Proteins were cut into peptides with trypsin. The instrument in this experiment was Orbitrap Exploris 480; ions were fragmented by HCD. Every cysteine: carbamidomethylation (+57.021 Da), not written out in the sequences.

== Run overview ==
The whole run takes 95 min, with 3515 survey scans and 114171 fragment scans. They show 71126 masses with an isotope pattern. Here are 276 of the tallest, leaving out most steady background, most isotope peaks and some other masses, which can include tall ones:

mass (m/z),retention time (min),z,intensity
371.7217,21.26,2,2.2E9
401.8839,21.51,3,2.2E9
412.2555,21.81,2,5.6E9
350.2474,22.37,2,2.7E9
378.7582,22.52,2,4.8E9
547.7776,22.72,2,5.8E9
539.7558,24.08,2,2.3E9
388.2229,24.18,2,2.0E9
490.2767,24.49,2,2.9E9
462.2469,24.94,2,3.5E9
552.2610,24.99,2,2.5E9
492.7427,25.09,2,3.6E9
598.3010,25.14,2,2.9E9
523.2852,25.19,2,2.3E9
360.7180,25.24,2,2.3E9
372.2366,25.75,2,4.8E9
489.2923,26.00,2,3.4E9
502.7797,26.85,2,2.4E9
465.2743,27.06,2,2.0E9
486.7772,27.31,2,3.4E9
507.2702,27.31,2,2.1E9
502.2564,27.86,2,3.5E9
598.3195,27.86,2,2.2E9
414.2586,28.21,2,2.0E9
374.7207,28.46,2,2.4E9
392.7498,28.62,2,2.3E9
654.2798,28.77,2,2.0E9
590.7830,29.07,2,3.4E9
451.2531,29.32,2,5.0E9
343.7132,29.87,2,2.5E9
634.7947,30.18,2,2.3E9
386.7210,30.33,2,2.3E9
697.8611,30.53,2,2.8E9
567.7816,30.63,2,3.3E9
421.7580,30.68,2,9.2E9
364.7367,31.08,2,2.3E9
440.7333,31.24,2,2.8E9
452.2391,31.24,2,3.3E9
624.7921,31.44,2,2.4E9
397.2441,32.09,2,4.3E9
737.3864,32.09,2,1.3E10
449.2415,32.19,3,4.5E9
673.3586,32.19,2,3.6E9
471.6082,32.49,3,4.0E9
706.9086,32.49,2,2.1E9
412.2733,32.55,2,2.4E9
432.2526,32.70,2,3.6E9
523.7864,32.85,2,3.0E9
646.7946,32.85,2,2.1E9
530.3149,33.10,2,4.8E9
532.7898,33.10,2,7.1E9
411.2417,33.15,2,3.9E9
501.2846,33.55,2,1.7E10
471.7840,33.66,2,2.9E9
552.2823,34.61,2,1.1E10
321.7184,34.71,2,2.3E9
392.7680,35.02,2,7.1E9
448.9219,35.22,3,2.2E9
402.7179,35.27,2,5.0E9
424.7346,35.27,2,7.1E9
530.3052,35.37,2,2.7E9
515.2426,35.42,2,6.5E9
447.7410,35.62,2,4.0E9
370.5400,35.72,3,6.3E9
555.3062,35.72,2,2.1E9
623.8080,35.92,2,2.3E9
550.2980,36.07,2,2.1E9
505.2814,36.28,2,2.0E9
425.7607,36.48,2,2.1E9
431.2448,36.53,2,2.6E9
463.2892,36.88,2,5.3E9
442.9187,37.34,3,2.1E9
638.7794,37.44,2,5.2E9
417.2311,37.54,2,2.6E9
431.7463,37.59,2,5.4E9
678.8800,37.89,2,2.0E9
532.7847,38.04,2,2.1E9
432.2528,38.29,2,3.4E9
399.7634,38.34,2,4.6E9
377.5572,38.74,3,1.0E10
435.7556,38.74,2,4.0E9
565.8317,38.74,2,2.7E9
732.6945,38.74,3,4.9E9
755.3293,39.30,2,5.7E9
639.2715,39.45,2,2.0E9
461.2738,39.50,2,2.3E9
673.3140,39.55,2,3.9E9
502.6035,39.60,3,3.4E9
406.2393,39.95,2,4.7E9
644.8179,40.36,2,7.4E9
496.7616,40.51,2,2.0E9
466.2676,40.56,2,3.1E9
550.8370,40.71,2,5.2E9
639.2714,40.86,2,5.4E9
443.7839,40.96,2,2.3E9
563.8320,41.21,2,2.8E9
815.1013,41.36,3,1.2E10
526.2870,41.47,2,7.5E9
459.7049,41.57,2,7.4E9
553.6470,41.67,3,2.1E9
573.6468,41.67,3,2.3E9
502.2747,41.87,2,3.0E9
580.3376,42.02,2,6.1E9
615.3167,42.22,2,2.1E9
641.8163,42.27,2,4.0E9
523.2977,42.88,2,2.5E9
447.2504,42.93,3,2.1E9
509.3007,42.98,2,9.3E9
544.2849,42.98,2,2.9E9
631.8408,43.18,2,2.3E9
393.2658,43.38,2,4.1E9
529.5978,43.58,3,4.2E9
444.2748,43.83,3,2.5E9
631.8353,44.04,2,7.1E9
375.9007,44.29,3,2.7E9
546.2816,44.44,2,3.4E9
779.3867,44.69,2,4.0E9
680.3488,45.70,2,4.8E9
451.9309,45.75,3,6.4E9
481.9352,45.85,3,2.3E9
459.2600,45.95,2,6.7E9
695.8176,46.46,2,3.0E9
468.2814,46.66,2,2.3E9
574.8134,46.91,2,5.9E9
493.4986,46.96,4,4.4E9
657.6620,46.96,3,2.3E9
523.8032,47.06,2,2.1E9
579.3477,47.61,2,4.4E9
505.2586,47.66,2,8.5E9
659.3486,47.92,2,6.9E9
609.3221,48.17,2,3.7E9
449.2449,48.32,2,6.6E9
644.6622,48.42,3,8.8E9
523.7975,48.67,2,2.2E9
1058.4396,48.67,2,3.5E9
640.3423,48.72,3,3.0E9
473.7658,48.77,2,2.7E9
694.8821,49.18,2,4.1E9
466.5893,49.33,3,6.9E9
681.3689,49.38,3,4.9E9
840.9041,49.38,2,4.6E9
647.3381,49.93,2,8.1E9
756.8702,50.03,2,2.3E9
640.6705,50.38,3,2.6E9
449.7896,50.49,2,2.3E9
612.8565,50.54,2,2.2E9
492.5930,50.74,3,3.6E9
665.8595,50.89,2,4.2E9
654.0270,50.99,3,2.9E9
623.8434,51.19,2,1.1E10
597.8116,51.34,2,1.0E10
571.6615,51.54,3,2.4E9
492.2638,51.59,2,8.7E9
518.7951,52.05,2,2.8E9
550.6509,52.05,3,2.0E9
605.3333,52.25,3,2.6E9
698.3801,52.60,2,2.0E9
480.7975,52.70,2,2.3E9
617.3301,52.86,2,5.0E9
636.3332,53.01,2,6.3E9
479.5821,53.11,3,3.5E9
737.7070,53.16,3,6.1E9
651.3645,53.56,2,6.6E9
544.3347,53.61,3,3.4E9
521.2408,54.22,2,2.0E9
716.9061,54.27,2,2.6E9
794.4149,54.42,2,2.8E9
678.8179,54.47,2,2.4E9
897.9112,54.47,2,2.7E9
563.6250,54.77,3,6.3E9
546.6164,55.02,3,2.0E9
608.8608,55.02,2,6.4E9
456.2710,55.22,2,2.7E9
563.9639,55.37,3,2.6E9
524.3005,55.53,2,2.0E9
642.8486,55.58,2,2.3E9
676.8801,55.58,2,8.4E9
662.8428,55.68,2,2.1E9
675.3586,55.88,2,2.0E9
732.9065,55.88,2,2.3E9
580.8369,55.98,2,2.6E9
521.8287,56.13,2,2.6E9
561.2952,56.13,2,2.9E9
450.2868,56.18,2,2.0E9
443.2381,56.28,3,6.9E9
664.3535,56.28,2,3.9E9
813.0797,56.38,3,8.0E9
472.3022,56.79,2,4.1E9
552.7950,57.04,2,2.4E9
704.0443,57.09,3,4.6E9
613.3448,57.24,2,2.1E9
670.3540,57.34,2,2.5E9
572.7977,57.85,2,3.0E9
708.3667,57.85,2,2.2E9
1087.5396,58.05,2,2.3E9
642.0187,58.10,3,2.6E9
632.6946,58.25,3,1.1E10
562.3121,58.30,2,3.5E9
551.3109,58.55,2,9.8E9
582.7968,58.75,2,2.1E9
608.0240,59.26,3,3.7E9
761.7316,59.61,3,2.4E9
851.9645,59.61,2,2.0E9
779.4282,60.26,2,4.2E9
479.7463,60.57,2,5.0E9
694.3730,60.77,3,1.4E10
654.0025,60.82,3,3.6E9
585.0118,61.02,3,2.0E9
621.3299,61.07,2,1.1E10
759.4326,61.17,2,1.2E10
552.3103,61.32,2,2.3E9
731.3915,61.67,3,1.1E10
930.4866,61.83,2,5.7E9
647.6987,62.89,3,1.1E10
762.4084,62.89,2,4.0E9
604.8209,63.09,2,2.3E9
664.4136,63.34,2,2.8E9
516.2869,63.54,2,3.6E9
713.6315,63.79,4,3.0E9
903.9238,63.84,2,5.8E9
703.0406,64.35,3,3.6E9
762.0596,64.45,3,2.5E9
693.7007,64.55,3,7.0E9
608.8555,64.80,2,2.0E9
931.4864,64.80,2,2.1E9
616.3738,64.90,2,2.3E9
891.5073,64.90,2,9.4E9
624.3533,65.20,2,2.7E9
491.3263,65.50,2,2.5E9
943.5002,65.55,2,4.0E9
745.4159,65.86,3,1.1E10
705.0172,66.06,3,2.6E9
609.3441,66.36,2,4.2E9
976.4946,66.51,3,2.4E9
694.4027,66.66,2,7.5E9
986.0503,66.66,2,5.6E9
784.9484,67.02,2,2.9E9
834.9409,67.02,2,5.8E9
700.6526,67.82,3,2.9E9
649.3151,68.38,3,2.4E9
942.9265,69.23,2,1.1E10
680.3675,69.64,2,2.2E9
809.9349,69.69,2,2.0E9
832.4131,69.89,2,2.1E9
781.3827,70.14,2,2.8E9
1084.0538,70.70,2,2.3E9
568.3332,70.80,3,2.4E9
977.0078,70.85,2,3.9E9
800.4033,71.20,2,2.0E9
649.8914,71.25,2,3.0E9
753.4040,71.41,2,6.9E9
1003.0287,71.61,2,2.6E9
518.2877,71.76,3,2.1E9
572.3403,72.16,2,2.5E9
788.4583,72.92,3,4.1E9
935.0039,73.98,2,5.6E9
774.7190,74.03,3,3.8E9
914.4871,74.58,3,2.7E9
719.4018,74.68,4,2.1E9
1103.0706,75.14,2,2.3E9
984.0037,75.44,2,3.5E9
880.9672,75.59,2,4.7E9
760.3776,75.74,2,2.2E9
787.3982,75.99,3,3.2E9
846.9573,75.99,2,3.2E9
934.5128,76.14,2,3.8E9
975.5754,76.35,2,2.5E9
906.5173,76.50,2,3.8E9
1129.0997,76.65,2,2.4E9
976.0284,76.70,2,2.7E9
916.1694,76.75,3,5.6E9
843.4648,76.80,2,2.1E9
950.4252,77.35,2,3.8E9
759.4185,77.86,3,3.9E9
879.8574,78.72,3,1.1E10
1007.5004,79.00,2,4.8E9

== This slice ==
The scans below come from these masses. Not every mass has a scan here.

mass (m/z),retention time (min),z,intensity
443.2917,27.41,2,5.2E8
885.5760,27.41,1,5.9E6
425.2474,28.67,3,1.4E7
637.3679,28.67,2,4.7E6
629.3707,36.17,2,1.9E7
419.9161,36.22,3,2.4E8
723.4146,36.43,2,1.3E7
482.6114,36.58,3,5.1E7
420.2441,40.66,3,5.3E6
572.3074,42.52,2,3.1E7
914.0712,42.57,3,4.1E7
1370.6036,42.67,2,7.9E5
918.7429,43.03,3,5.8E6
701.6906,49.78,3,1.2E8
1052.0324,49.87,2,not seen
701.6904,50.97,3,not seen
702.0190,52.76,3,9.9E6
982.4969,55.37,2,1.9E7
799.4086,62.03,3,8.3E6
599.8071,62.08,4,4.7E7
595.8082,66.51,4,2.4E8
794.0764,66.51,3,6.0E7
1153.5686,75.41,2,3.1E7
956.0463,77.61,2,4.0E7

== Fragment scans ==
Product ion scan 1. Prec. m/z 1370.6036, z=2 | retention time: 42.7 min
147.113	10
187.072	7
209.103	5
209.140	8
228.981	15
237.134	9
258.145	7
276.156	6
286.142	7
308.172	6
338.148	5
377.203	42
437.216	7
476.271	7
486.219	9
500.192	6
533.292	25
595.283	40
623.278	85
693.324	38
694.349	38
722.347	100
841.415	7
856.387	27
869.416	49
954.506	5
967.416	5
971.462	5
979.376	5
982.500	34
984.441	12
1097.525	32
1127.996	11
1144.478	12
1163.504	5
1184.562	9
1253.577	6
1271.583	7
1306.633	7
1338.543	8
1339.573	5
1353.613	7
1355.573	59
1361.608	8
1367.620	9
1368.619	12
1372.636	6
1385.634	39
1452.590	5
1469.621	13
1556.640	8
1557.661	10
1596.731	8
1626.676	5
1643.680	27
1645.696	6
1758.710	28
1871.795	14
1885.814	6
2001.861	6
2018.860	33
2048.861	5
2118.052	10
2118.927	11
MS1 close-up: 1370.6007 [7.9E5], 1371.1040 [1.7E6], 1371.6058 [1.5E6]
Assignment: GEVEAHVFIDSSNPNCQYCGVTEK
Confidence: near certain
Ions assigned: 147.113 -> y1; 187.072 -> b2; 209.103 -> int(AH); 209.140 -> int(HV-CO); 237.134 -> int(HV); 258.145 -> a3; 276.156 -> y2; 286.142 -> b3; 308.172 -> int(AHV); 338.148 -> int(EAH); 377.203 -> y3; 437.216 -> int(VEAH); 476.271 -> y4; 486.219 -> b5; 500.192 -> int(PNCQ); 533.292 -> y5; 595.283 -> a6; 623.278 -> b6; 693.324 -> y6; 694.349 -> a7; 722.347 -> b7; 841.415 -> a8; 856.387 -> y7; 869.416 -> b8; 954.506 -> a9; 967.416 -> y8-NH3; 982.500 -> b9; 984.441 -> y8; 1097.525 -> b10; 1127.996 -> y19++; 1144.478 -> y9; 1184.562 -> b11; 1253.577 -> b12-H2O; 1271.583 -> b12; 1338.543 -> y11-NH3; 1355.573 -> y11; 1361.608 -> parent-H2O++; 1367.620 -> b13-H2O; 1368.619 -> b13-NH3; 1385.634 -> b13; 1452.590 -> y12-NH3; 1469.621 -> y12; 1556.640 -> y13; 1596.731 -> b15; 1643.680 -> y14; 1758.710 -> y15; 1871.795 -> y16; 2018.860 -> y17

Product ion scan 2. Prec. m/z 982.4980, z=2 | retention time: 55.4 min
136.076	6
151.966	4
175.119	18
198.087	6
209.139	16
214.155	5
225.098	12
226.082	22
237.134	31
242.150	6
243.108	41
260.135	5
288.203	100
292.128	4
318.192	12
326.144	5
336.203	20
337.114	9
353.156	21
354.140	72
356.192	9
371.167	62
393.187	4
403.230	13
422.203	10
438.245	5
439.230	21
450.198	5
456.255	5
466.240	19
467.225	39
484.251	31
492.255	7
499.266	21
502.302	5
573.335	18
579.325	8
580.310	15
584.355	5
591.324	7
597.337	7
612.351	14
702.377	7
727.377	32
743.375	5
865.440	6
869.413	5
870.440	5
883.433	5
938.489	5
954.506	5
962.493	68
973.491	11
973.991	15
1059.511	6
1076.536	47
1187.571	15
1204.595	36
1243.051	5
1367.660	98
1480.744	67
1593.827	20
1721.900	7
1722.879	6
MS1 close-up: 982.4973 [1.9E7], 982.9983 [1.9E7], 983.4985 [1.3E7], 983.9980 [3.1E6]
Assignment: QNQIIYQNPYEAVDIR
Confidence: near certain
Ions assigned: 136.076 -> imm Y; 175.119 -> y1; 214.155 -> int(QI-CO); 225.098 -> b2-H2O; 226.082 -> b2-NH3; 242.150 -> int(QI); 243.108 -> b2; 288.203 -> y2; 292.128 -> int(YQ); 353.156 -> b3-H2O; 354.140 -> b3-NH3; 356.192 -> int(NQI); 371.167 -> b3; 403.230 -> y3; 456.255 -> a4; 466.240 -> b4-H2O; 467.225 -> b4-NH3; 484.251 -> b4; 502.302 -> y4; 573.335 -> y5; 579.325 -> b5-H2O; 580.310 -> b5-NH3; 597.337 -> b5; 702.377 -> y6; 743.375 -> b6-NH3; 865.440 -> y7; 870.440 -> b7-H2O; 962.493 -> y8; 973.491 -> parent-H2O++; 973.991 -> parent-NH3++; 1059.511 -> y9-NH3; 1076.536 -> y9; 1187.571 -> y10-NH3; 1204.595 -> y10; 1367.660 -> y11; 1480.744 -> y12; 1593.827 -> y13

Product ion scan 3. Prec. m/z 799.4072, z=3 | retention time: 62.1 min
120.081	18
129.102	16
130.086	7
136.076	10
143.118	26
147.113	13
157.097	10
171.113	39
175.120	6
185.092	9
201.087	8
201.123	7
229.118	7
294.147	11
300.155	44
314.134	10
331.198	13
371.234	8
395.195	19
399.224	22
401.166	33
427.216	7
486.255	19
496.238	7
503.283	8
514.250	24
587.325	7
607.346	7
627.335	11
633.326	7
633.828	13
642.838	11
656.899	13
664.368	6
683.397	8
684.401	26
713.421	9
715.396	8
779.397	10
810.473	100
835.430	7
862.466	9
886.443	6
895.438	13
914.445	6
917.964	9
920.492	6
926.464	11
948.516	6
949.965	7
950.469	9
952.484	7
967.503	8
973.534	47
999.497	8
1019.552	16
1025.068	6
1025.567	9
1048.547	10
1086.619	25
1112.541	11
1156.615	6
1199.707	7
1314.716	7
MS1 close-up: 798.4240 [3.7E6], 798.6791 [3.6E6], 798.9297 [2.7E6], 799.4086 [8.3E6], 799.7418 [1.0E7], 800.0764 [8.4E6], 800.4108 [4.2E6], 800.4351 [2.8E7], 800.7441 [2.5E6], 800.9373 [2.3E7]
Assignment: VAEVVAHELAHQWFGN(deam)LVTM(ox)K
Confidence: near certain
Ions assigned: 120.081 -> imm F; 129.102 -> y1-H2O; 130.086 -> y1-NH3; 143.118 -> a2; 147.113 -> y1; 171.113 -> b2; 294.147 -> y2; 300.155 -> b3; 331.198 -> y3-CH4SO; 395.195 -> y3; 399.224 -> b4; 607.346 -> y5; 633.828 -> b12-H2O++; 642.838 -> b12++; 715.396 -> y7-CH4SO; 779.397 -> y7; 835.430 -> b8; 862.466 -> y8-CH4SO; 895.438 -> b16++; 914.445 -> y15++; 917.964 -> y16-CH4SO++; 926.464 -> y8; 948.516 -> b9; 949.965 -> y16++; 950.469 -> y16++ iso1; 967.503 -> y17-CH4SO++; 999.497 -> y17++; 1019.552 -> b10; 1048.547 -> y9-CH4SO; 1112.541 -> y9; 1156.615 -> b11

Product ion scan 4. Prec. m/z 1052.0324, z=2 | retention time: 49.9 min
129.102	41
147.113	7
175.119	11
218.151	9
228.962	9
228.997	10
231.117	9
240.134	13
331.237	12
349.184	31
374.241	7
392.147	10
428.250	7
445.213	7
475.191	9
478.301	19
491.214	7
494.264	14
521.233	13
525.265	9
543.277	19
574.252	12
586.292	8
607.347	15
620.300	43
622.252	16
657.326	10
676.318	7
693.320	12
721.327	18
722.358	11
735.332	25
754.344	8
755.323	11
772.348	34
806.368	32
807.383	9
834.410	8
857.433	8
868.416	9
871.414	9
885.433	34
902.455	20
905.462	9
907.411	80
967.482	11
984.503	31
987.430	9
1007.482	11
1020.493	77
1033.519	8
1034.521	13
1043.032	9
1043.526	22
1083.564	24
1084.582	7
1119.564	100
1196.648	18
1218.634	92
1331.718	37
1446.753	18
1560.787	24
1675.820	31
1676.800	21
Assignment: LGEKDNDIVVITADVGDSSR
Confidence: near certain
Ions assigned: 175.119 -> y1; 349.184 -> y3; 428.250 -> b4; 521.233 -> y5; 525.265 -> b5-H2O; 543.277 -> b5; 620.300 -> y6; 657.326 -> b6; 735.332 -> y7; 754.344 -> b7-H2O; 755.323 -> b7-NH3; 772.348 -> b7; 806.368 -> y8; 857.433 -> a8; 868.416 -> b8-NH3; 885.433 -> b8; 902.455 -> y17++; 907.411 -> y9; 967.482 -> b9-NH3; 984.503 -> b9; 1020.493 -> y10; 1043.032 -> parent-H2O++; 1043.526 -> parent-NH3++; 1083.564 -> b10; 1119.564 -> y11; 1196.648 -> b11; 1218.634 -> y12; 1331.718 -> y13; 1446.753 -> y14; 1560.787 -> y15; 1675.820 -> y16

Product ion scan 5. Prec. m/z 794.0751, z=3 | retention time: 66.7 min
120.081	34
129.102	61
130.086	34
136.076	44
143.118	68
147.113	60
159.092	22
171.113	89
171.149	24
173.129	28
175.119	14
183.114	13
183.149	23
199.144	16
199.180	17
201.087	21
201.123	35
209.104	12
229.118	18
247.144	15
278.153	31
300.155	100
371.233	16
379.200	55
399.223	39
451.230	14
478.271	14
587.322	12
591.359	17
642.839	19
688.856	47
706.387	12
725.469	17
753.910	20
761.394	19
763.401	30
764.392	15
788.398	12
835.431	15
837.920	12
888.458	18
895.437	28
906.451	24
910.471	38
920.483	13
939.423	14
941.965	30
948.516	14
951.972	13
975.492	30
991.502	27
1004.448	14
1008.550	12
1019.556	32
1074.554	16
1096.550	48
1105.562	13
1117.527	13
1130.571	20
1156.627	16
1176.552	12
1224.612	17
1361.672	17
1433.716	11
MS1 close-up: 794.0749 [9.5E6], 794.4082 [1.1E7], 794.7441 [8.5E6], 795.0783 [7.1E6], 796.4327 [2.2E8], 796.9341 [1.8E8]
Compared with scan 3, this peptide measures about 16.00 Da lighter. The peaks in common include that scan's b3, b4, b8, b9, b10, b12++, b16++ and y1. Shifted by that mass: scan 3's y2 to 278.153, y3 to 379.200, y5 to 591.359, y7 to 763.401, y8 to 910.471.
Assignment: VAEVVAHELAHQWFGN(deam)LVTMK
Confidence: very likely
Ions assigned: 120.081 -> imm F; 129.102 -> y1-H2O; 130.086 -> y1-NH3; 143.118 -> a2; 147.113 -> y1; 159.092 -> imm W; 171.113 -> b2; 171.149 -> int(VV-CO); 173.129 -> int(VT-CO); 183.114 -> int(VT-H2O); 199.144 -> int(VV); 201.087 -> int(AE); 201.123 -> int(VT); 209.104 -> int(AH); 229.118 -> int(EV); 278.153 -> y2; 300.155 -> b3; 379.200 -> y3; 399.223 -> b4; 451.230 -> int(AHEL); 478.271 -> y4; 591.359 -> y5; 642.839 -> b12++; 706.387 -> b7; 763.401 -> y7; 764.392 -> y13-H2O++; 788.398 -> parent-NH3+++; 835.431 -> b8; 837.920 -> b15++; 895.437 -> b16++; 906.451 -> y15++; 910.471 -> y8; 941.965 -> y16++; 948.516 -> b9; 951.972 -> b17++; 991.502 -> y17++; 1019.556 -> b10; 1096.550 -> y9; 1105.562 -> y19++; 1224.612 -> y10; 1361.672 -> y11

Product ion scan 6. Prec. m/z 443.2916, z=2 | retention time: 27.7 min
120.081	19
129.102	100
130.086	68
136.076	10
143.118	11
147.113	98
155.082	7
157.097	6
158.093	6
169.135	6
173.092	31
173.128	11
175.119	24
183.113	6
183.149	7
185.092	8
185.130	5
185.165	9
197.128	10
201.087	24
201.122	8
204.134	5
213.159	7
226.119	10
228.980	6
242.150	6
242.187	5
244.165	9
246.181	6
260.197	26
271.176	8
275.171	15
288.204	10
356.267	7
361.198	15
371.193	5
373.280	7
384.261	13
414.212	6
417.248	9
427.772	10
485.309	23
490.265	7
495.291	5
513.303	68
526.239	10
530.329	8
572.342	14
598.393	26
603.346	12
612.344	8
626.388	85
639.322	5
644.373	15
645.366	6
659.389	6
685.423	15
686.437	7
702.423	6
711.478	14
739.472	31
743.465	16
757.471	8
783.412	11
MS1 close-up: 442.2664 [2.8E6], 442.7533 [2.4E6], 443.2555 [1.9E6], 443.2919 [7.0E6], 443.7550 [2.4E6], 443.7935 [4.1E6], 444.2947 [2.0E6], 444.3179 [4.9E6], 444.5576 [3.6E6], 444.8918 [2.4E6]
Assignment: K(me)GAIELLK
Confidence: very likely
Ions assigned: 129.102 -> y1-H2O; 130.086 -> y1-NH3; 147.113 -> y1; 183.113 -> b2-NH3; 185.130 -> int(AI); 242.150 -> int(GAI); 242.187 -> y2-H2O; 260.197 -> y2; 271.176 -> b3; 356.267 -> a4; 371.193 -> int(GAIE); 373.280 -> y3; 384.261 -> b4; 485.309 -> a5; 495.291 -> b5-H2O; 513.303 -> b5; 598.393 -> a6; 626.388 -> b6; 711.478 -> a7; 739.472 -> b7; 743.465 -> y7

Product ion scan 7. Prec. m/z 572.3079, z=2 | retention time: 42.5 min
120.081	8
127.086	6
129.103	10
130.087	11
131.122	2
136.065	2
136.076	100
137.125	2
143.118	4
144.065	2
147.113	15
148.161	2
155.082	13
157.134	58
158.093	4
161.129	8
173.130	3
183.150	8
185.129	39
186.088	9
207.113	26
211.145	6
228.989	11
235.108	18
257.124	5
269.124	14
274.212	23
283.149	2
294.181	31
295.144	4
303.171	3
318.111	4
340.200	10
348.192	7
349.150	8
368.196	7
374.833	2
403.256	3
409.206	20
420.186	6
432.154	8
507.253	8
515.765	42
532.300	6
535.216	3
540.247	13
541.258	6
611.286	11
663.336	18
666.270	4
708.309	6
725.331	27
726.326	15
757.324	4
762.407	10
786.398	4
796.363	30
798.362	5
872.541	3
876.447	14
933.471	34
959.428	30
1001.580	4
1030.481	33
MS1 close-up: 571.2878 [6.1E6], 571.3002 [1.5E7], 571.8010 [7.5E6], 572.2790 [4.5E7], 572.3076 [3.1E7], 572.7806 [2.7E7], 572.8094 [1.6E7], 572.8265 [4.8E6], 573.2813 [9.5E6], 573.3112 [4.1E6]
Assignment: IPGNVMEE(me)IK
Confidence: long shot
Competing matches: IPGNVMEEIK(me), long shot
Ions assigned (first sequence): 129.103 -> y1-H2O; 130.087 -> y1-NH3; 147.113 -> y1; 183.150 -> a2; 211.145 -> b2; 269.124 -> int(PGN); 368.196 -> int(PGNV); 403.256 -> y3; 507.253 -> y9-NH3++; 515.765 -> y9++; 532.300 -> y4; 663.336 -> y5; 762.407 -> y6; 876.447 -> y7; 933.471 -> y8

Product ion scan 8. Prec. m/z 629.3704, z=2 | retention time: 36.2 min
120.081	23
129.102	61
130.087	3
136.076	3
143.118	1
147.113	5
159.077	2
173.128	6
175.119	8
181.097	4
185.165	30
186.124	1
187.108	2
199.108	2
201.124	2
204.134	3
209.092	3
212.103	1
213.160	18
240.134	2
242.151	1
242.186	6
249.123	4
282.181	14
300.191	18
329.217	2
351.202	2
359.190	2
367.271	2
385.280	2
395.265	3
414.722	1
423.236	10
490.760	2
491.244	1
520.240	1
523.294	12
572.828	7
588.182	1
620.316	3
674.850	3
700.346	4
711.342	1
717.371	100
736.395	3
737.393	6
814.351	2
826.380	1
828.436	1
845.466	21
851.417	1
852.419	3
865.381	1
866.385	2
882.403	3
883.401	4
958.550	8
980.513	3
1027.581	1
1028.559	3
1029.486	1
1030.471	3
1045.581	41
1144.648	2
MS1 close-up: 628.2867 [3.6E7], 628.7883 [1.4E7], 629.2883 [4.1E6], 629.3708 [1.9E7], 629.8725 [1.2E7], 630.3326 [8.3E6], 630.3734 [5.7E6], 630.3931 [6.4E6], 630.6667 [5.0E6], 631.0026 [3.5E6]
Assignment: LVSLKPNMSLR
Confidence: near certain
Ions assigned: 173.128 -> int(SL-CO); 175.119 -> y1; 185.165 -> a2; 187.108 -> int(VS); 201.124 -> int(SL); 212.103 -> int(PN); 213.160 -> b2; 242.186 -> int(LK); 282.181 -> b3-H2O; 300.191 -> b3; 329.217 -> int(SLK); 359.190 -> y6++; 395.265 -> b4-H2O; 414.722 -> y7-NH3++; 423.236 -> y7++; 523.294 -> y9++; 572.828 -> y10++; 620.316 -> y5; 700.346 -> y6-NH3; 717.371 -> y6; 828.436 -> y7-NH3; 845.466 -> y7; 958.550 -> y8; 1028.559 -> y9-NH3; 1045.581 -> y9; 1144.648 -> y10

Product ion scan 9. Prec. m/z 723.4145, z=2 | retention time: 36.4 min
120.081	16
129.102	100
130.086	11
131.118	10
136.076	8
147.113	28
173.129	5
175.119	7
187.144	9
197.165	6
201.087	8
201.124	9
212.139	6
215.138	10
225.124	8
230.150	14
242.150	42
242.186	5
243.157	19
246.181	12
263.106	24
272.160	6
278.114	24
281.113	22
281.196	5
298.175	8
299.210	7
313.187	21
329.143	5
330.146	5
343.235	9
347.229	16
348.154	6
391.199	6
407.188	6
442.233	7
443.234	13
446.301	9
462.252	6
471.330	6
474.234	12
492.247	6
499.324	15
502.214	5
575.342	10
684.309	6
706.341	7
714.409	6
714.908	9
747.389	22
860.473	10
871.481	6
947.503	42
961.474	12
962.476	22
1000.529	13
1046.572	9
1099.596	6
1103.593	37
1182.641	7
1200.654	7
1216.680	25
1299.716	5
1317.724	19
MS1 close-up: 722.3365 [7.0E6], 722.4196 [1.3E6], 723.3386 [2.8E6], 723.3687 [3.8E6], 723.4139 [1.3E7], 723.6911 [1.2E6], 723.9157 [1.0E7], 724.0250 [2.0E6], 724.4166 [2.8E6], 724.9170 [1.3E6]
Assignment: KTIGVSIGDEVTVK
Confidence: near certain
Ions assigned: 129.102 -> y1-H2O; 130.086 -> y1-NH3; 147.113 -> y1; 173.129 -> int(SI-CO); 187.144 -> int(TI-CO); 201.124 -> int(SI); 212.139 -> b2-H2O; 215.138 -> int(TI); 230.150 -> b2; 246.181 -> y2; 272.160 -> int(TIG); 343.235 -> b3; 347.229 -> y3; 446.301 -> y4; 471.330 -> a5; 499.324 -> b5; 575.342 -> y5; 714.409 -> parent-H2O++; 714.908 -> parent-H2O++ iso1; 747.389 -> y7; 860.473 -> y8; 871.481 -> b9; 947.503 -> y9; 1000.529 -> b10; 1046.572 -> y10; 1099.596 -> b11; 1103.593 -> y11; 1182.641 -> b12-H2O; 1200.654 -> b12; 1216.680 -> y12; 1299.716 -> b13; 1317.724 -> y13

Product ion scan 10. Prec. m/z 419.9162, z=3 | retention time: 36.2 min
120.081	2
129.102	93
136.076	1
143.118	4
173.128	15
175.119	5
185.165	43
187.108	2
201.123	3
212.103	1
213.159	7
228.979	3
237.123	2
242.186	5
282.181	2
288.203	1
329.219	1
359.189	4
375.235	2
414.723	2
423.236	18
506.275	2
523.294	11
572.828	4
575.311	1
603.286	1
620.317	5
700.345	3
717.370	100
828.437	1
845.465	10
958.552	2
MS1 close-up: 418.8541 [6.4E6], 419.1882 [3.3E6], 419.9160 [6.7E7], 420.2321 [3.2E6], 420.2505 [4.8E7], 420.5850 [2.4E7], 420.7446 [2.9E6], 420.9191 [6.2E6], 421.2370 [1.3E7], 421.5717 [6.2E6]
The same neutral mass as scan 8, at another charge and at about the same time. Recurring here: that scan's y5, y6, y6++, y7, y7++, y8, y9++ and y10++.
Assignment: LVSLKPNMSLR
Confidence: near certain
Ions assigned: 173.128 -> int(SL-CO); 175.119 -> y1; 185.165 -> a2; 187.108 -> int(VS); 201.123 -> int(SL); 212.103 -> int(PN); 213.159 -> b2; 242.186 -> int(LK); 282.181 -> b3-H2O; 288.203 -> y2; 329.219 -> int(SLK); 359.189 -> y6++; 375.235 -> y3; 414.723 -> y7-NH3++; 423.236 -> y7++; 506.275 -> y4; 523.294 -> y9++; 572.828 -> y10++; 603.286 -> y5-NH3; 620.317 -> y5; 700.345 -> y6-NH3; 717.370 -> y6; 828.437 -> y7-NH3; 845.465 -> y7; 958.552 -> y8

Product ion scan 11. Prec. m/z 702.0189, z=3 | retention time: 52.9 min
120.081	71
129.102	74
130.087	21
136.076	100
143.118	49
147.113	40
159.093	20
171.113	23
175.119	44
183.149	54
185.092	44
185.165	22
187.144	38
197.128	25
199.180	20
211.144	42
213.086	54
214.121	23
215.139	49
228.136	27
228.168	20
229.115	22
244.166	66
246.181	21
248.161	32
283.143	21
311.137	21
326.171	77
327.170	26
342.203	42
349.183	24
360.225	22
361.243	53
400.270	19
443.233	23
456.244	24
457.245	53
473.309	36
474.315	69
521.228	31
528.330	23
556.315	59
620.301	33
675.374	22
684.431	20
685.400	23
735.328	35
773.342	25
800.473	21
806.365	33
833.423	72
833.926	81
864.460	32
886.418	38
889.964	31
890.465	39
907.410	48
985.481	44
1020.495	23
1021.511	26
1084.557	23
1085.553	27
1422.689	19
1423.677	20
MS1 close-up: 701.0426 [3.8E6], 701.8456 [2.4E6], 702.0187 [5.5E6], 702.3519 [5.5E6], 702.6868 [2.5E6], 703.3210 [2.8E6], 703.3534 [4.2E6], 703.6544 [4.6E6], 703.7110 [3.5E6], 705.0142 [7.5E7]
Compared with scan 4, the neutral mass is about 0.98 Da heavier. Recurring here: scan 4's y1, y3, y5, y6, y7, y8, y9 and y10. Shifted by that mass: scan 4's b8 to 886.418, b9 to 985.481, b10 to 1084.557.
Assignment: LGEKDN(deam)DIVVITADVGDSSR
Confidence: very likely
Ions assigned: 143.118 -> a2; 171.113 -> b2; 175.119 -> y1; 349.183 -> y3; 521.228 -> y5; 620.301 -> y6; 735.328 -> y7; 806.365 -> y8; 886.418 -> b8; 907.410 -> y9; 985.481 -> b9; 1020.495 -> y10; 1084.557 -> b10; 1085.553 -> b10 iso1

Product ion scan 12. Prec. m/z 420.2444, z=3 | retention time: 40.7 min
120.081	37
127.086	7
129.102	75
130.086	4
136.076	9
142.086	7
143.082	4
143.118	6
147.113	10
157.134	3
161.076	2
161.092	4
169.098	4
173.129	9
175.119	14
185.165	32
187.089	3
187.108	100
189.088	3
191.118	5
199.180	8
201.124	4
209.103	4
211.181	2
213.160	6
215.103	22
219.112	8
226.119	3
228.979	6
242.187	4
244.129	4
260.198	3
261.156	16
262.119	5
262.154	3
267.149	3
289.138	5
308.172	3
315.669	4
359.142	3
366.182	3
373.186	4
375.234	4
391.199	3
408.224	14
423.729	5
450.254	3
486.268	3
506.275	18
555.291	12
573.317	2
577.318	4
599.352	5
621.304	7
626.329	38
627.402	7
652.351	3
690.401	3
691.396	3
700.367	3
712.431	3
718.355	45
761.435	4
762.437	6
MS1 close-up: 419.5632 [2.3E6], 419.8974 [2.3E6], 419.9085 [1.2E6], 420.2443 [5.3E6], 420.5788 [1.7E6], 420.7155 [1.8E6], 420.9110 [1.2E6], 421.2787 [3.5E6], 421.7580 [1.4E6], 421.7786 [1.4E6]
Compared with scan 10, this peptide measures about 0.98 Da heavier. Shared peaks include scan 10's b2, y1, y3 and y4. Shifted by that mass, divided by the ion's charge: that scan's y5 to 621.304, y6 to 718.355, y7++ to 423.729, y10++ to 573.317.
Assignment: LVSLKPN(deam)MSLR
Confidence: near certain
Ions assigned: 175.119 -> y1; 185.165 -> a2; 213.160 -> b2; 375.234 -> y3; 423.729 -> y7++; 486.268 -> b9++; 506.275 -> y4; 573.317 -> y10++; 621.304 -> y5; 718.355 -> y6

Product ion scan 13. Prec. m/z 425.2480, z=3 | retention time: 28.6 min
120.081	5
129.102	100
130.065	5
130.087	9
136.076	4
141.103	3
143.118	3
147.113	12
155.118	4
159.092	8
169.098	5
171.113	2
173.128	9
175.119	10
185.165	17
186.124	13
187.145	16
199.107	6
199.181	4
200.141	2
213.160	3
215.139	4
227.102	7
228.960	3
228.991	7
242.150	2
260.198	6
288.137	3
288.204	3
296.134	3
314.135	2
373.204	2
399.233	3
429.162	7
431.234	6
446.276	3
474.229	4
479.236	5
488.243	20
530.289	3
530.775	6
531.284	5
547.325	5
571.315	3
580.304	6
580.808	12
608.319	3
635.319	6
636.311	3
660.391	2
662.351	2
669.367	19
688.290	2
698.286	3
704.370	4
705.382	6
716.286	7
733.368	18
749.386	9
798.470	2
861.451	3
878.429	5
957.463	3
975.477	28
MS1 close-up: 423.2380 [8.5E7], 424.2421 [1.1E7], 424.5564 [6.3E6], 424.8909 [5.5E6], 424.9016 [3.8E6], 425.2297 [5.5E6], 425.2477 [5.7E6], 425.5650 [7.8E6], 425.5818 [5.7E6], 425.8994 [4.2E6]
Against scan 10, the neutral mass is about 16.00 Da heavier. Recurring here: that scan's b2, y1 and y2. Shifted by that mass, divided by the ion's charge: scan 10's y5 to 636.311, y6 to 733.368, y7 to 861.451, y7++ to 431.234, y9++ to 531.284.
Assignment: LVSLKPNM(ox)SLR
Confidence: very likely
Ions assigned: 175.119 -> y1; 185.165 -> a2; 213.160 -> b2; 288.204 -> y2; 399.233 -> y7-CH4SO++; 431.234 -> y7++; 531.284 -> y9++; 636.311 -> y5; 669.367 -> y6-CH4SO; 733.368 -> y6; 861.451 -> y7

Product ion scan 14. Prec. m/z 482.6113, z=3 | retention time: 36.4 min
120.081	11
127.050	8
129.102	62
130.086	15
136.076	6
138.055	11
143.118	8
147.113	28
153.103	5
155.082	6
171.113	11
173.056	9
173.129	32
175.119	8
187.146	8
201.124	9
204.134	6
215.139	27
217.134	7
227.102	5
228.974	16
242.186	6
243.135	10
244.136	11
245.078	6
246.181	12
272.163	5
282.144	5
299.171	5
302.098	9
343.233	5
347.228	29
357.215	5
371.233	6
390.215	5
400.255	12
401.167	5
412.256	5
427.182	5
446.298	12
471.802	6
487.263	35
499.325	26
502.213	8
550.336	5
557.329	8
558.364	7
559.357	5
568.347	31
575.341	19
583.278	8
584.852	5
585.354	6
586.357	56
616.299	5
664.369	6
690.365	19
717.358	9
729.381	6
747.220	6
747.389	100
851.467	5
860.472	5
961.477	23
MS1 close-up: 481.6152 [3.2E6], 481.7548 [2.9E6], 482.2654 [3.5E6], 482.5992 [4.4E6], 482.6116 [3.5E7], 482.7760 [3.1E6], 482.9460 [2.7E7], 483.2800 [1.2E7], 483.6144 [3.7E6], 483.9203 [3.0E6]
The same neutral mass as scan 9, at another charge and at about the same time. The peaks in common include scan 9's b5, y1, y2, y3, y4, y5, y7 and y8.
Assignment: KTIGVSIGDEVTVK
Confidence: near certain
Ions assigned: 129.102 -> y1-H2O; 130.086 -> y1-NH3; 143.118 -> int(IG-CO); 147.113 -> y1; 171.113 -> int(IG); 173.056 -> int(GD); 173.129 -> int(SI-CO); 201.124 -> int(SI); 215.139 -> y4-NH3++; 245.078 -> int(DE); 246.181 -> y2; 302.098 -> int(GDE); 343.233 -> b3; 347.228 -> y3; 357.215 -> int(IGVS); 400.255 -> b4; 401.167 -> int(GDEV); 446.298 -> y4; 499.325 -> b5; 557.329 -> y5-H2O; 558.364 -> a6; 568.347 -> b6-H2O; 575.341 -> y5; 586.357 -> b6; 690.365 -> y6; 729.381 -> y7-H2O; 747.389 -> y7; 860.472 -> y8

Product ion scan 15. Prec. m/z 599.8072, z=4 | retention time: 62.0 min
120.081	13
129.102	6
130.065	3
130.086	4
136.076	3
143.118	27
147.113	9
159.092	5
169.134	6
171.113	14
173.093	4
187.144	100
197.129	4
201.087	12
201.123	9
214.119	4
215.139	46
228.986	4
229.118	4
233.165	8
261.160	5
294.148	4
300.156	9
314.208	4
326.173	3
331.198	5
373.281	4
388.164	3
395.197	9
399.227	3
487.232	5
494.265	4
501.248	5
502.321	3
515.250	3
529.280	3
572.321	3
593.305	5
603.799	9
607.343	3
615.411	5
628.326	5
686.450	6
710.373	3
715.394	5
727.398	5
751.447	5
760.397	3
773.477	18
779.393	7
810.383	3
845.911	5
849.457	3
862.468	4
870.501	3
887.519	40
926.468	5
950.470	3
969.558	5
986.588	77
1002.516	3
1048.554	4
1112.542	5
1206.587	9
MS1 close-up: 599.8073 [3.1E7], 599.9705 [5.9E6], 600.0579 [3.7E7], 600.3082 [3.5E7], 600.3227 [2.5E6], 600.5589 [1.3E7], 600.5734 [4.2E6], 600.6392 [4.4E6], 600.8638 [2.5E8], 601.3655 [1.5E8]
Same neutral mass as scan 3, at another charge and at about the same time. Shared peaks include that scan's b4, y1, y2, y3, y5, y7, y8 and y9.
Assignment: VAEVVAHELAHQWFGN(deam)LVTM(ox)K
Confidence: very likely
Ions assigned: 120.081 -> imm F; 129.102 -> y1-H2O; 130.086 -> y1-NH3; 143.118 -> a2; 147.113 -> y1; 159.092 -> imm W; 171.113 -> b2; 294.148 -> y2; 300.156 -> b3; 314.208 -> int(LVT); 331.198 -> y3-CH4SO; 395.197 -> y3; 399.227 -> b4; 494.265 -> y4; 607.343 -> y5; 715.394 -> y7-CH4SO; 779.393 -> y7; 845.911 -> y14++; 862.468 -> y8-CH4SO; 926.468 -> y8; 1112.542 -> y9

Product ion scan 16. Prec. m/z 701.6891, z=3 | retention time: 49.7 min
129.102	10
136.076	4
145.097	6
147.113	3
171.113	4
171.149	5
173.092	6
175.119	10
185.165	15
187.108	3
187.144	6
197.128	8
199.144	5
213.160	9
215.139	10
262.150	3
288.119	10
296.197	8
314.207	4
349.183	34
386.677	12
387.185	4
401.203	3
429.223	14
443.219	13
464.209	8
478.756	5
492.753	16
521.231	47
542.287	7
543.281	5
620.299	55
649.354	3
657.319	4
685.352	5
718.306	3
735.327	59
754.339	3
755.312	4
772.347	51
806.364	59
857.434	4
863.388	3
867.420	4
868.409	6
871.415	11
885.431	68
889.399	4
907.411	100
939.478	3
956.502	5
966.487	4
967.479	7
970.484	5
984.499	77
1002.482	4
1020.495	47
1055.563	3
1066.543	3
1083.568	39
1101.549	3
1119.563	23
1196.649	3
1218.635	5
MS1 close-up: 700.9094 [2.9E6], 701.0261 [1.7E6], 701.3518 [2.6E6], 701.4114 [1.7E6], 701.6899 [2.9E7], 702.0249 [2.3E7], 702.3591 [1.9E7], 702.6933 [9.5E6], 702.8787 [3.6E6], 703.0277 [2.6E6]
Same neutral mass as scan 4, in a different charge state and at about the same time. Shared peaks include that scan's y5, y6, y7, y8, y9, y10, y11 and y12.
Assignment: LGEKDNDIVVITADVGDSSR
Confidence: near certain
Ions assigned: 145.097 -> int(TA-CO); 171.113 -> b2; 171.149 -> int(VV-CO); 173.092 -> int(TA); 175.119 -> y1; 185.165 -> int(IV-CO); 187.144 -> int(IT-CO); 197.128 -> int(IT-H2O); 199.144 -> int(VV); 213.160 -> int(IV); 215.139 -> int(IT); 262.150 -> y2; 288.119 -> int(TAD); 296.197 -> int(VIT-H2O); 314.207 -> int(VIT); 349.183 -> y3; 386.677 -> b7++; 387.185 -> int(TADV); 401.203 -> int(ITAD); 443.219 -> b8++; 464.209 -> y4; 492.753 -> b9++; 521.231 -> y5; 542.287 -> b10++; 543.281 -> b5; 620.299 -> y6; 649.354 -> b12++; 657.319 -> b6; 718.306 -> y7-NH3; 735.327 -> y7; 754.339 -> b7-H2O; 772.347 -> b7; 806.364 -> y8; 857.434 -> a8; 867.420 -> b8-H2O; 868.409 -> b8-NH3; 885.431 -> b8; 889.399 -> y9-H2O; 907.411 -> y9; 956.502 -> a9; 966.487 -> b9-H2O; 967.479 -> b9-NH3; 984.499 -> b9; 1002.482 -> y10-H2O; 1020.495 -> y10; 1066.543 -> b10-NH3; 1083.568 -> b10; 1101.549 -> y11-H2O; 1119.563 -> y11; 1196.649 -> b11; 1218.635 -> y12

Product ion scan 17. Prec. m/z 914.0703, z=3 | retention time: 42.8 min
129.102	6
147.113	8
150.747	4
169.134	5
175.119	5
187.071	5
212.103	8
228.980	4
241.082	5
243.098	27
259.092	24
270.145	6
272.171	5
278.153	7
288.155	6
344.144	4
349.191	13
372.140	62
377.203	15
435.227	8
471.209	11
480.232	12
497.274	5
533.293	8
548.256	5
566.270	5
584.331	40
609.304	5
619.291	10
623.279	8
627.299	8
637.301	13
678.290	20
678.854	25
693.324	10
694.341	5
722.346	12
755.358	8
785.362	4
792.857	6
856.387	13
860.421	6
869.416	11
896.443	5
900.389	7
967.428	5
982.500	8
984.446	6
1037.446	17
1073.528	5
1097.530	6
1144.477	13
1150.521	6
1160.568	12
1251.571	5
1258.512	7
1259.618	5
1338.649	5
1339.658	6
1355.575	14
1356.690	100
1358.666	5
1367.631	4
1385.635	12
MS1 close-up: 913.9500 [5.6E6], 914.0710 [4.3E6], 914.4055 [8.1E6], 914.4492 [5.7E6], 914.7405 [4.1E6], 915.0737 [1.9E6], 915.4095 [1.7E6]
Same neutral mass as scan 1, at another charge and at about the same time. Shared peaks include that scan's y1, y3, y5, y6, y7, y8, y9 and y11.
Assignment: GEVEAHVFIDSSNPNCQYCGVTEK
Confidence: near certain
Ions assigned: 129.102 -> y1-H2O; 147.113 -> y1; 187.071 -> b2; 377.203 -> y3; 533.293 -> y5; 623.279 -> b6; 627.299 -> b12-H2O++; 678.290 -> y11++; 693.324 -> y6; 722.346 -> b7; 856.387 -> y7; 869.416 -> b8; 967.428 -> y8-NH3; 982.500 -> b9; 984.446 -> y8; 1097.530 -> b10; 1144.477 -> y9; 1258.512 -> y10; 1355.575 -> y11; 1367.631 -> b13-H2O; 1385.635 -> b13

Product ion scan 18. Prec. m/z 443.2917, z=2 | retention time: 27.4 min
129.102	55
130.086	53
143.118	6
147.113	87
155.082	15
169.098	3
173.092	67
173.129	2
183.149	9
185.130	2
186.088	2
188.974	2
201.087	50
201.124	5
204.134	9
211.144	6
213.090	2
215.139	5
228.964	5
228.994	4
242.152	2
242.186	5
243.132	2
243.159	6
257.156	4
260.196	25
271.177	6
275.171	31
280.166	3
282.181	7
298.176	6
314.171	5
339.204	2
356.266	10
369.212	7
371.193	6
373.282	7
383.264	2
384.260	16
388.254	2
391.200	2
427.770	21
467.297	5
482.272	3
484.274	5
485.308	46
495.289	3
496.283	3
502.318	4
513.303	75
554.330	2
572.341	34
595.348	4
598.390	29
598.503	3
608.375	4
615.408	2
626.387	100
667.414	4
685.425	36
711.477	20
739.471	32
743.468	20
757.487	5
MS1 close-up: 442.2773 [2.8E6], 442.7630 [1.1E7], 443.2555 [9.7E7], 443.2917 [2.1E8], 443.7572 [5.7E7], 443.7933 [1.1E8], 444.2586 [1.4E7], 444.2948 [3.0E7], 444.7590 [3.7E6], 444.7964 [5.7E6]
Same precursor as scan 6 and at about the same time. Recurring here: scan 6's b4, b5, b6, b7, y1, y2, y3 and y7.
Assignment: K(me)GAIELLK
Confidence: very likely
Ions assigned: 129.102 -> y1-H2O; 130.086 -> y1-NH3; 147.113 -> y1; 185.130 -> int(AI); 215.139 -> int(IE-CO); 242.152 -> int(GAI); 242.186 -> y2-H2O; 243.132 -> int(IE); 257.156 -> b5++; 260.196 -> y2; 271.177 -> b3; 314.171 -> int(AIE); 356.266 -> a4; 371.193 -> int(GAIE); 373.282 -> y3; 384.260 -> b4; 485.308 -> a5; 495.289 -> b5-H2O; 502.318 -> y4; 513.303 -> b5; 598.390 -> a6; 608.375 -> b6-H2O; 615.408 -> y5; 626.387 -> b6; 711.477 -> a7; 739.471 -> b7; 743.468 -> y7

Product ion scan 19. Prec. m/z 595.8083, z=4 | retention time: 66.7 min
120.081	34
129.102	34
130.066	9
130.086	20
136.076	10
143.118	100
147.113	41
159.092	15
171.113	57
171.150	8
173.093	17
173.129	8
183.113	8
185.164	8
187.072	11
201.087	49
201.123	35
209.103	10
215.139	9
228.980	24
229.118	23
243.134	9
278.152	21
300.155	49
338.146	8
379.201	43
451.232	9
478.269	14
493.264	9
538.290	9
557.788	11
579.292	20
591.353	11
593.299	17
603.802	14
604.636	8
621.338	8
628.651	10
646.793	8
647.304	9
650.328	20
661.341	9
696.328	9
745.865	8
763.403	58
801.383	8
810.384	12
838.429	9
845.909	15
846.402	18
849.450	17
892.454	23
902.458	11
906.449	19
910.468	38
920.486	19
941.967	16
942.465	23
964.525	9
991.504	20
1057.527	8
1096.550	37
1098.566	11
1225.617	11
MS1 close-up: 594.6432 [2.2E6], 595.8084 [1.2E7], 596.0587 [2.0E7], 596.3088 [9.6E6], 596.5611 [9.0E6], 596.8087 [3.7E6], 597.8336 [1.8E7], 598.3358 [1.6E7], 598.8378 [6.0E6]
The same neutral mass as scan 5, in a different charge state and at about the same time. Recurring here: scan 5's y4, y5, y7, y8, y9, y15++, y16++ and y17++.
Assignment: VAEVVAHELAHQWFGN(deam)LVTMK
Confidence: very likely
Ions assigned: 120.081 -> imm F; 129.102 -> y1-H2O; 130.086 -> y1-NH3; 143.118 -> a2; 147.113 -> y1; 159.092 -> imm W; 171.113 -> b2; 173.093 -> int(AE-CO); 173.129 -> int(VT-CO); 183.113 -> int(VT-H2O); 201.087 -> int(AE); 201.123 -> int(VT); 209.103 -> int(AH); 215.139 -> int(EL-CO); 229.118 -> int(EV); 243.134 -> int(EL); 278.152 -> y2; 300.155 -> b3; 338.146 -> int(AHE); 379.201 -> y3; 451.232 -> int(AHEL); 478.269 -> y4; 591.353 -> y5; 603.802 -> y10-H2O++; 604.636 -> y15+++; 661.341 -> y17+++; 763.403 -> y7; 892.454 -> y8-H2O; 906.449 -> y15++; 910.468 -> y8; 941.967 -> y16++; 942.465 -> y16++ iso1; 991.504 -> y17++; 1096.550 -> y9

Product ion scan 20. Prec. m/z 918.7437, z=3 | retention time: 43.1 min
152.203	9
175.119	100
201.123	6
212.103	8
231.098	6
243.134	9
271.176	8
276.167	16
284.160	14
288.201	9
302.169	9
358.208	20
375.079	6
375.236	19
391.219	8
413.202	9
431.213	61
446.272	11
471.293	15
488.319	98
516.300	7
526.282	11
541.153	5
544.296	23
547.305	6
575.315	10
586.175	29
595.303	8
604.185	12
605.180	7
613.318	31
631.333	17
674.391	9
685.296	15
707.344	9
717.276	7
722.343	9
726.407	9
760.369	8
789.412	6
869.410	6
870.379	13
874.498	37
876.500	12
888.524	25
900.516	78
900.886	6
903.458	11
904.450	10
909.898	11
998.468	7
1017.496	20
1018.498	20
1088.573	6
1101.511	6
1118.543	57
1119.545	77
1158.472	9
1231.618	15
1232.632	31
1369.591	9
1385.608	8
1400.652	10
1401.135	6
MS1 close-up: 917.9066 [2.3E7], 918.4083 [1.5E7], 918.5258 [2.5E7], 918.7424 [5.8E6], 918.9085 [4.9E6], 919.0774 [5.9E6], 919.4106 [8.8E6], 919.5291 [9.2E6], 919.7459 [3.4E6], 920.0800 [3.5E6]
Assignment: GEVEAHVFIDSSNPNCQYCGVTE(me)K
Confidence: long shot
Competing matches: GEVEAHVFIDSSNPNCQYCGVTEK(me), long shot
Ions assigned (first sequence): 391.219 -> y3; 547.305 -> y5; 685.296 -> y11++; 707.344 -> y6; 722.343 -> b7; 869.410 -> b8; 870.379 -> b16-NH3++; 998.468 -> y8; 1158.472 -> y9; 1369.591 -> y11; 1385.608 -> b13

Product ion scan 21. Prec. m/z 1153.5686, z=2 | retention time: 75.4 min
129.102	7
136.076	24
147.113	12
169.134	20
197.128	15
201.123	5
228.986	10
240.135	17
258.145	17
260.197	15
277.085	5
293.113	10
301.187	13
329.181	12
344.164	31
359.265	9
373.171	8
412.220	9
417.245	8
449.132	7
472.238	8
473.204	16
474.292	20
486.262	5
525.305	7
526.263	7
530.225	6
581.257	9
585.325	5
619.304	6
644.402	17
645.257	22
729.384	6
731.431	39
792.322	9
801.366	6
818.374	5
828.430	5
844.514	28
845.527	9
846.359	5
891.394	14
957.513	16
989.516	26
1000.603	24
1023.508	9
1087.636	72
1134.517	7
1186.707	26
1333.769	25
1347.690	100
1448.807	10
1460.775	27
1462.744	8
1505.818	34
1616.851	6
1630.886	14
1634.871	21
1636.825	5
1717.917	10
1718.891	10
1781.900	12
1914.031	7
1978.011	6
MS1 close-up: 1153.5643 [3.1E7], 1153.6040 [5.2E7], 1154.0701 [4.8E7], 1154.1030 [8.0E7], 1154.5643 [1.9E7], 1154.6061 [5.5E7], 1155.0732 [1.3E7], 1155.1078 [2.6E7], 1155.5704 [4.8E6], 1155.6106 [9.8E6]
Assignment: YEYGYGIIPNIYQISDIER
Confidence: very likely
Ions assigned: 136.076 -> imm Y; 293.113 -> b2; 329.181 -> int(QIS); 417.245 -> y3; 619.304 -> y5; 818.374 -> a7; 846.359 -> b7; 1023.508 -> y8; 1347.690 -> y11; 1460.775 -> y12; 1630.886 -> y14

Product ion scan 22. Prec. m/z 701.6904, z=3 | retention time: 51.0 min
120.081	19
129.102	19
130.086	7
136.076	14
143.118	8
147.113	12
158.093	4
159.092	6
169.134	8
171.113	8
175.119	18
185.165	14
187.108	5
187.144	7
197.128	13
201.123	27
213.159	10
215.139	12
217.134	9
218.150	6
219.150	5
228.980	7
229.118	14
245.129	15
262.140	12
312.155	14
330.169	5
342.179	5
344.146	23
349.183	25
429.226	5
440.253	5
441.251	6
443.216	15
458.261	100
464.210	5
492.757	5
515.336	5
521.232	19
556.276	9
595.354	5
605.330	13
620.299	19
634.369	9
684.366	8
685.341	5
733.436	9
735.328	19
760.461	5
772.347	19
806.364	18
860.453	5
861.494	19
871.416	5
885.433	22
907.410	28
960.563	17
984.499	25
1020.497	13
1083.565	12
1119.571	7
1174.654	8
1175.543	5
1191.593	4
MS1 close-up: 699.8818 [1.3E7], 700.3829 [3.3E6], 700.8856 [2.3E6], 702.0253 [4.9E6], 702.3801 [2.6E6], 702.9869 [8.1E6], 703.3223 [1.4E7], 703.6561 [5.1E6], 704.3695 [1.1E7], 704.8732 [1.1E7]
The same neutral mass as scan 4, at another charge. Recurring here: scan 4's y3, y5, y6, y7, y8, y9, y10 and y11.
Assignment: LGEKDNDIVVITADVGDSSR
Confidence: near certain
Ions assigned: 143.118 -> a2; 158.093 -> y1-NH3; 171.113 -> b2; 175.119 -> y1; 349.183 -> y3; 443.216 -> b8++; 464.210 -> y4; 492.757 -> b9++; 521.232 -> y5; 620.299 -> y6; 735.328 -> y7; 772.347 -> b7; 806.364 -> y8; 885.433 -> b8; 907.410 -> y9; 984.499 -> b9; 1020.497 -> y10; 1083.565 -> b10; 1119.571 -> y11

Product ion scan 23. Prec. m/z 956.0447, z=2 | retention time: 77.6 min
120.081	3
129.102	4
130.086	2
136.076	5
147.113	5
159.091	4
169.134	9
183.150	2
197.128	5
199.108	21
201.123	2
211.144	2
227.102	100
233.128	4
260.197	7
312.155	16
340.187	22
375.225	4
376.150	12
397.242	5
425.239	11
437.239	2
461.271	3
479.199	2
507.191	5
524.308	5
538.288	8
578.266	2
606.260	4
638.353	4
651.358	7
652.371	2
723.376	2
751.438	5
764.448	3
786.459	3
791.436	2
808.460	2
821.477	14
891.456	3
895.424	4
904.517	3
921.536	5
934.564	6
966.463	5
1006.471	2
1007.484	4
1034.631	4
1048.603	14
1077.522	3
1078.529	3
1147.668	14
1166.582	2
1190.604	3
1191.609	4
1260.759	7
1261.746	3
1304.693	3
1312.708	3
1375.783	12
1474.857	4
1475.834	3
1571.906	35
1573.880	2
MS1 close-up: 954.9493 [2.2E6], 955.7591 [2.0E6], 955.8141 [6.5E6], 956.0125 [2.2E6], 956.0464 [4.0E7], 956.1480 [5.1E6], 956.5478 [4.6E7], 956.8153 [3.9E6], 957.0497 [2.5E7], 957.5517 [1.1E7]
Assignment: PEIPVDIVNLGLIYDLK
Confidence: near certain
Ions assigned: 129.102 -> y1-H2O; 130.086 -> y1-NH3; 136.076 -> imm Y; 147.113 -> y1; 169.134 -> int(PV-CO); 183.150 -> int(IP-CO); 197.128 -> int(PV); 199.108 -> a2; 211.144 -> int(IP); 227.102 -> b2; 260.197 -> y2; 312.155 -> int(PVD); 340.187 -> b3; 375.225 -> y3; 425.239 -> int(IPVD); 437.239 -> b4; 524.308 -> int(PVDIV); 538.288 -> y4; 638.353 -> int(PVDIVN); 764.448 -> y6; 786.459 -> y14++; 821.477 -> y7; 934.564 -> y8; 1048.603 -> y9; 1147.668 -> y10; 1260.759 -> y11; 1375.783 -> y12; 1474.857 -> y13; 1571.906 -> y14

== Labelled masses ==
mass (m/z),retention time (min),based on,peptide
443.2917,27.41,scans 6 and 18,K(me)GAIELLK
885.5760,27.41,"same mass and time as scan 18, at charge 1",K(me)GAIELLK
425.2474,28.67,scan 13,LVSLKPNM(ox)SLR
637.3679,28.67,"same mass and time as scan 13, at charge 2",LVSLKPNM(ox)SLR
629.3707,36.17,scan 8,LVSLKPNMSLR
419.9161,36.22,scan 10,LVSLKPNMSLR
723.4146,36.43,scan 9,KTIGVSIGDEVTVK
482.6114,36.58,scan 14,KTIGVSIGDEVTVK
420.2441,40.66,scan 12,LVSLKPN(deam)MSLR
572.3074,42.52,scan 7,IPGNVMEE(me)IK (only a guess)
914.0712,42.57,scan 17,GEVEAHVFIDSSNPNCQYCGVTEK
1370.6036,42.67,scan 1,GEVEAHVFIDSSNPNCQYCGVTEK
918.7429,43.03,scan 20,GEVEAHVFIDSSNPNCQYCGVTE(me)K (only a guess)
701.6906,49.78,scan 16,LGEKDNDIVVITADVGDSSR
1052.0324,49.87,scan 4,LGEKDNDIVVITADVGDSSR
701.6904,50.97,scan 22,LGEKDNDIVVITADVGDSSR
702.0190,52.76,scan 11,LGEKDN(deam)DIVVITADVGDSSR
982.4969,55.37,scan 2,QNQIIYQNPYEAVDIR
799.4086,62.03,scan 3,VAEVVAHELAHQWFGN(deam)LVTM(ox)K
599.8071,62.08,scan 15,VAEVVAHELAHQWFGN(deam)LVTM(ox)K
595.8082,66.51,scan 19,VAEVVAHELAHQWFGN(deam)LVTMK
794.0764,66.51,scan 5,VAEVVAHELAHQWFGN(deam)LVTMK
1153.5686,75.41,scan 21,YEYGYGIIPNIYQISDIER
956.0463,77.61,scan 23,PEIPVDIVNLGLIYDLK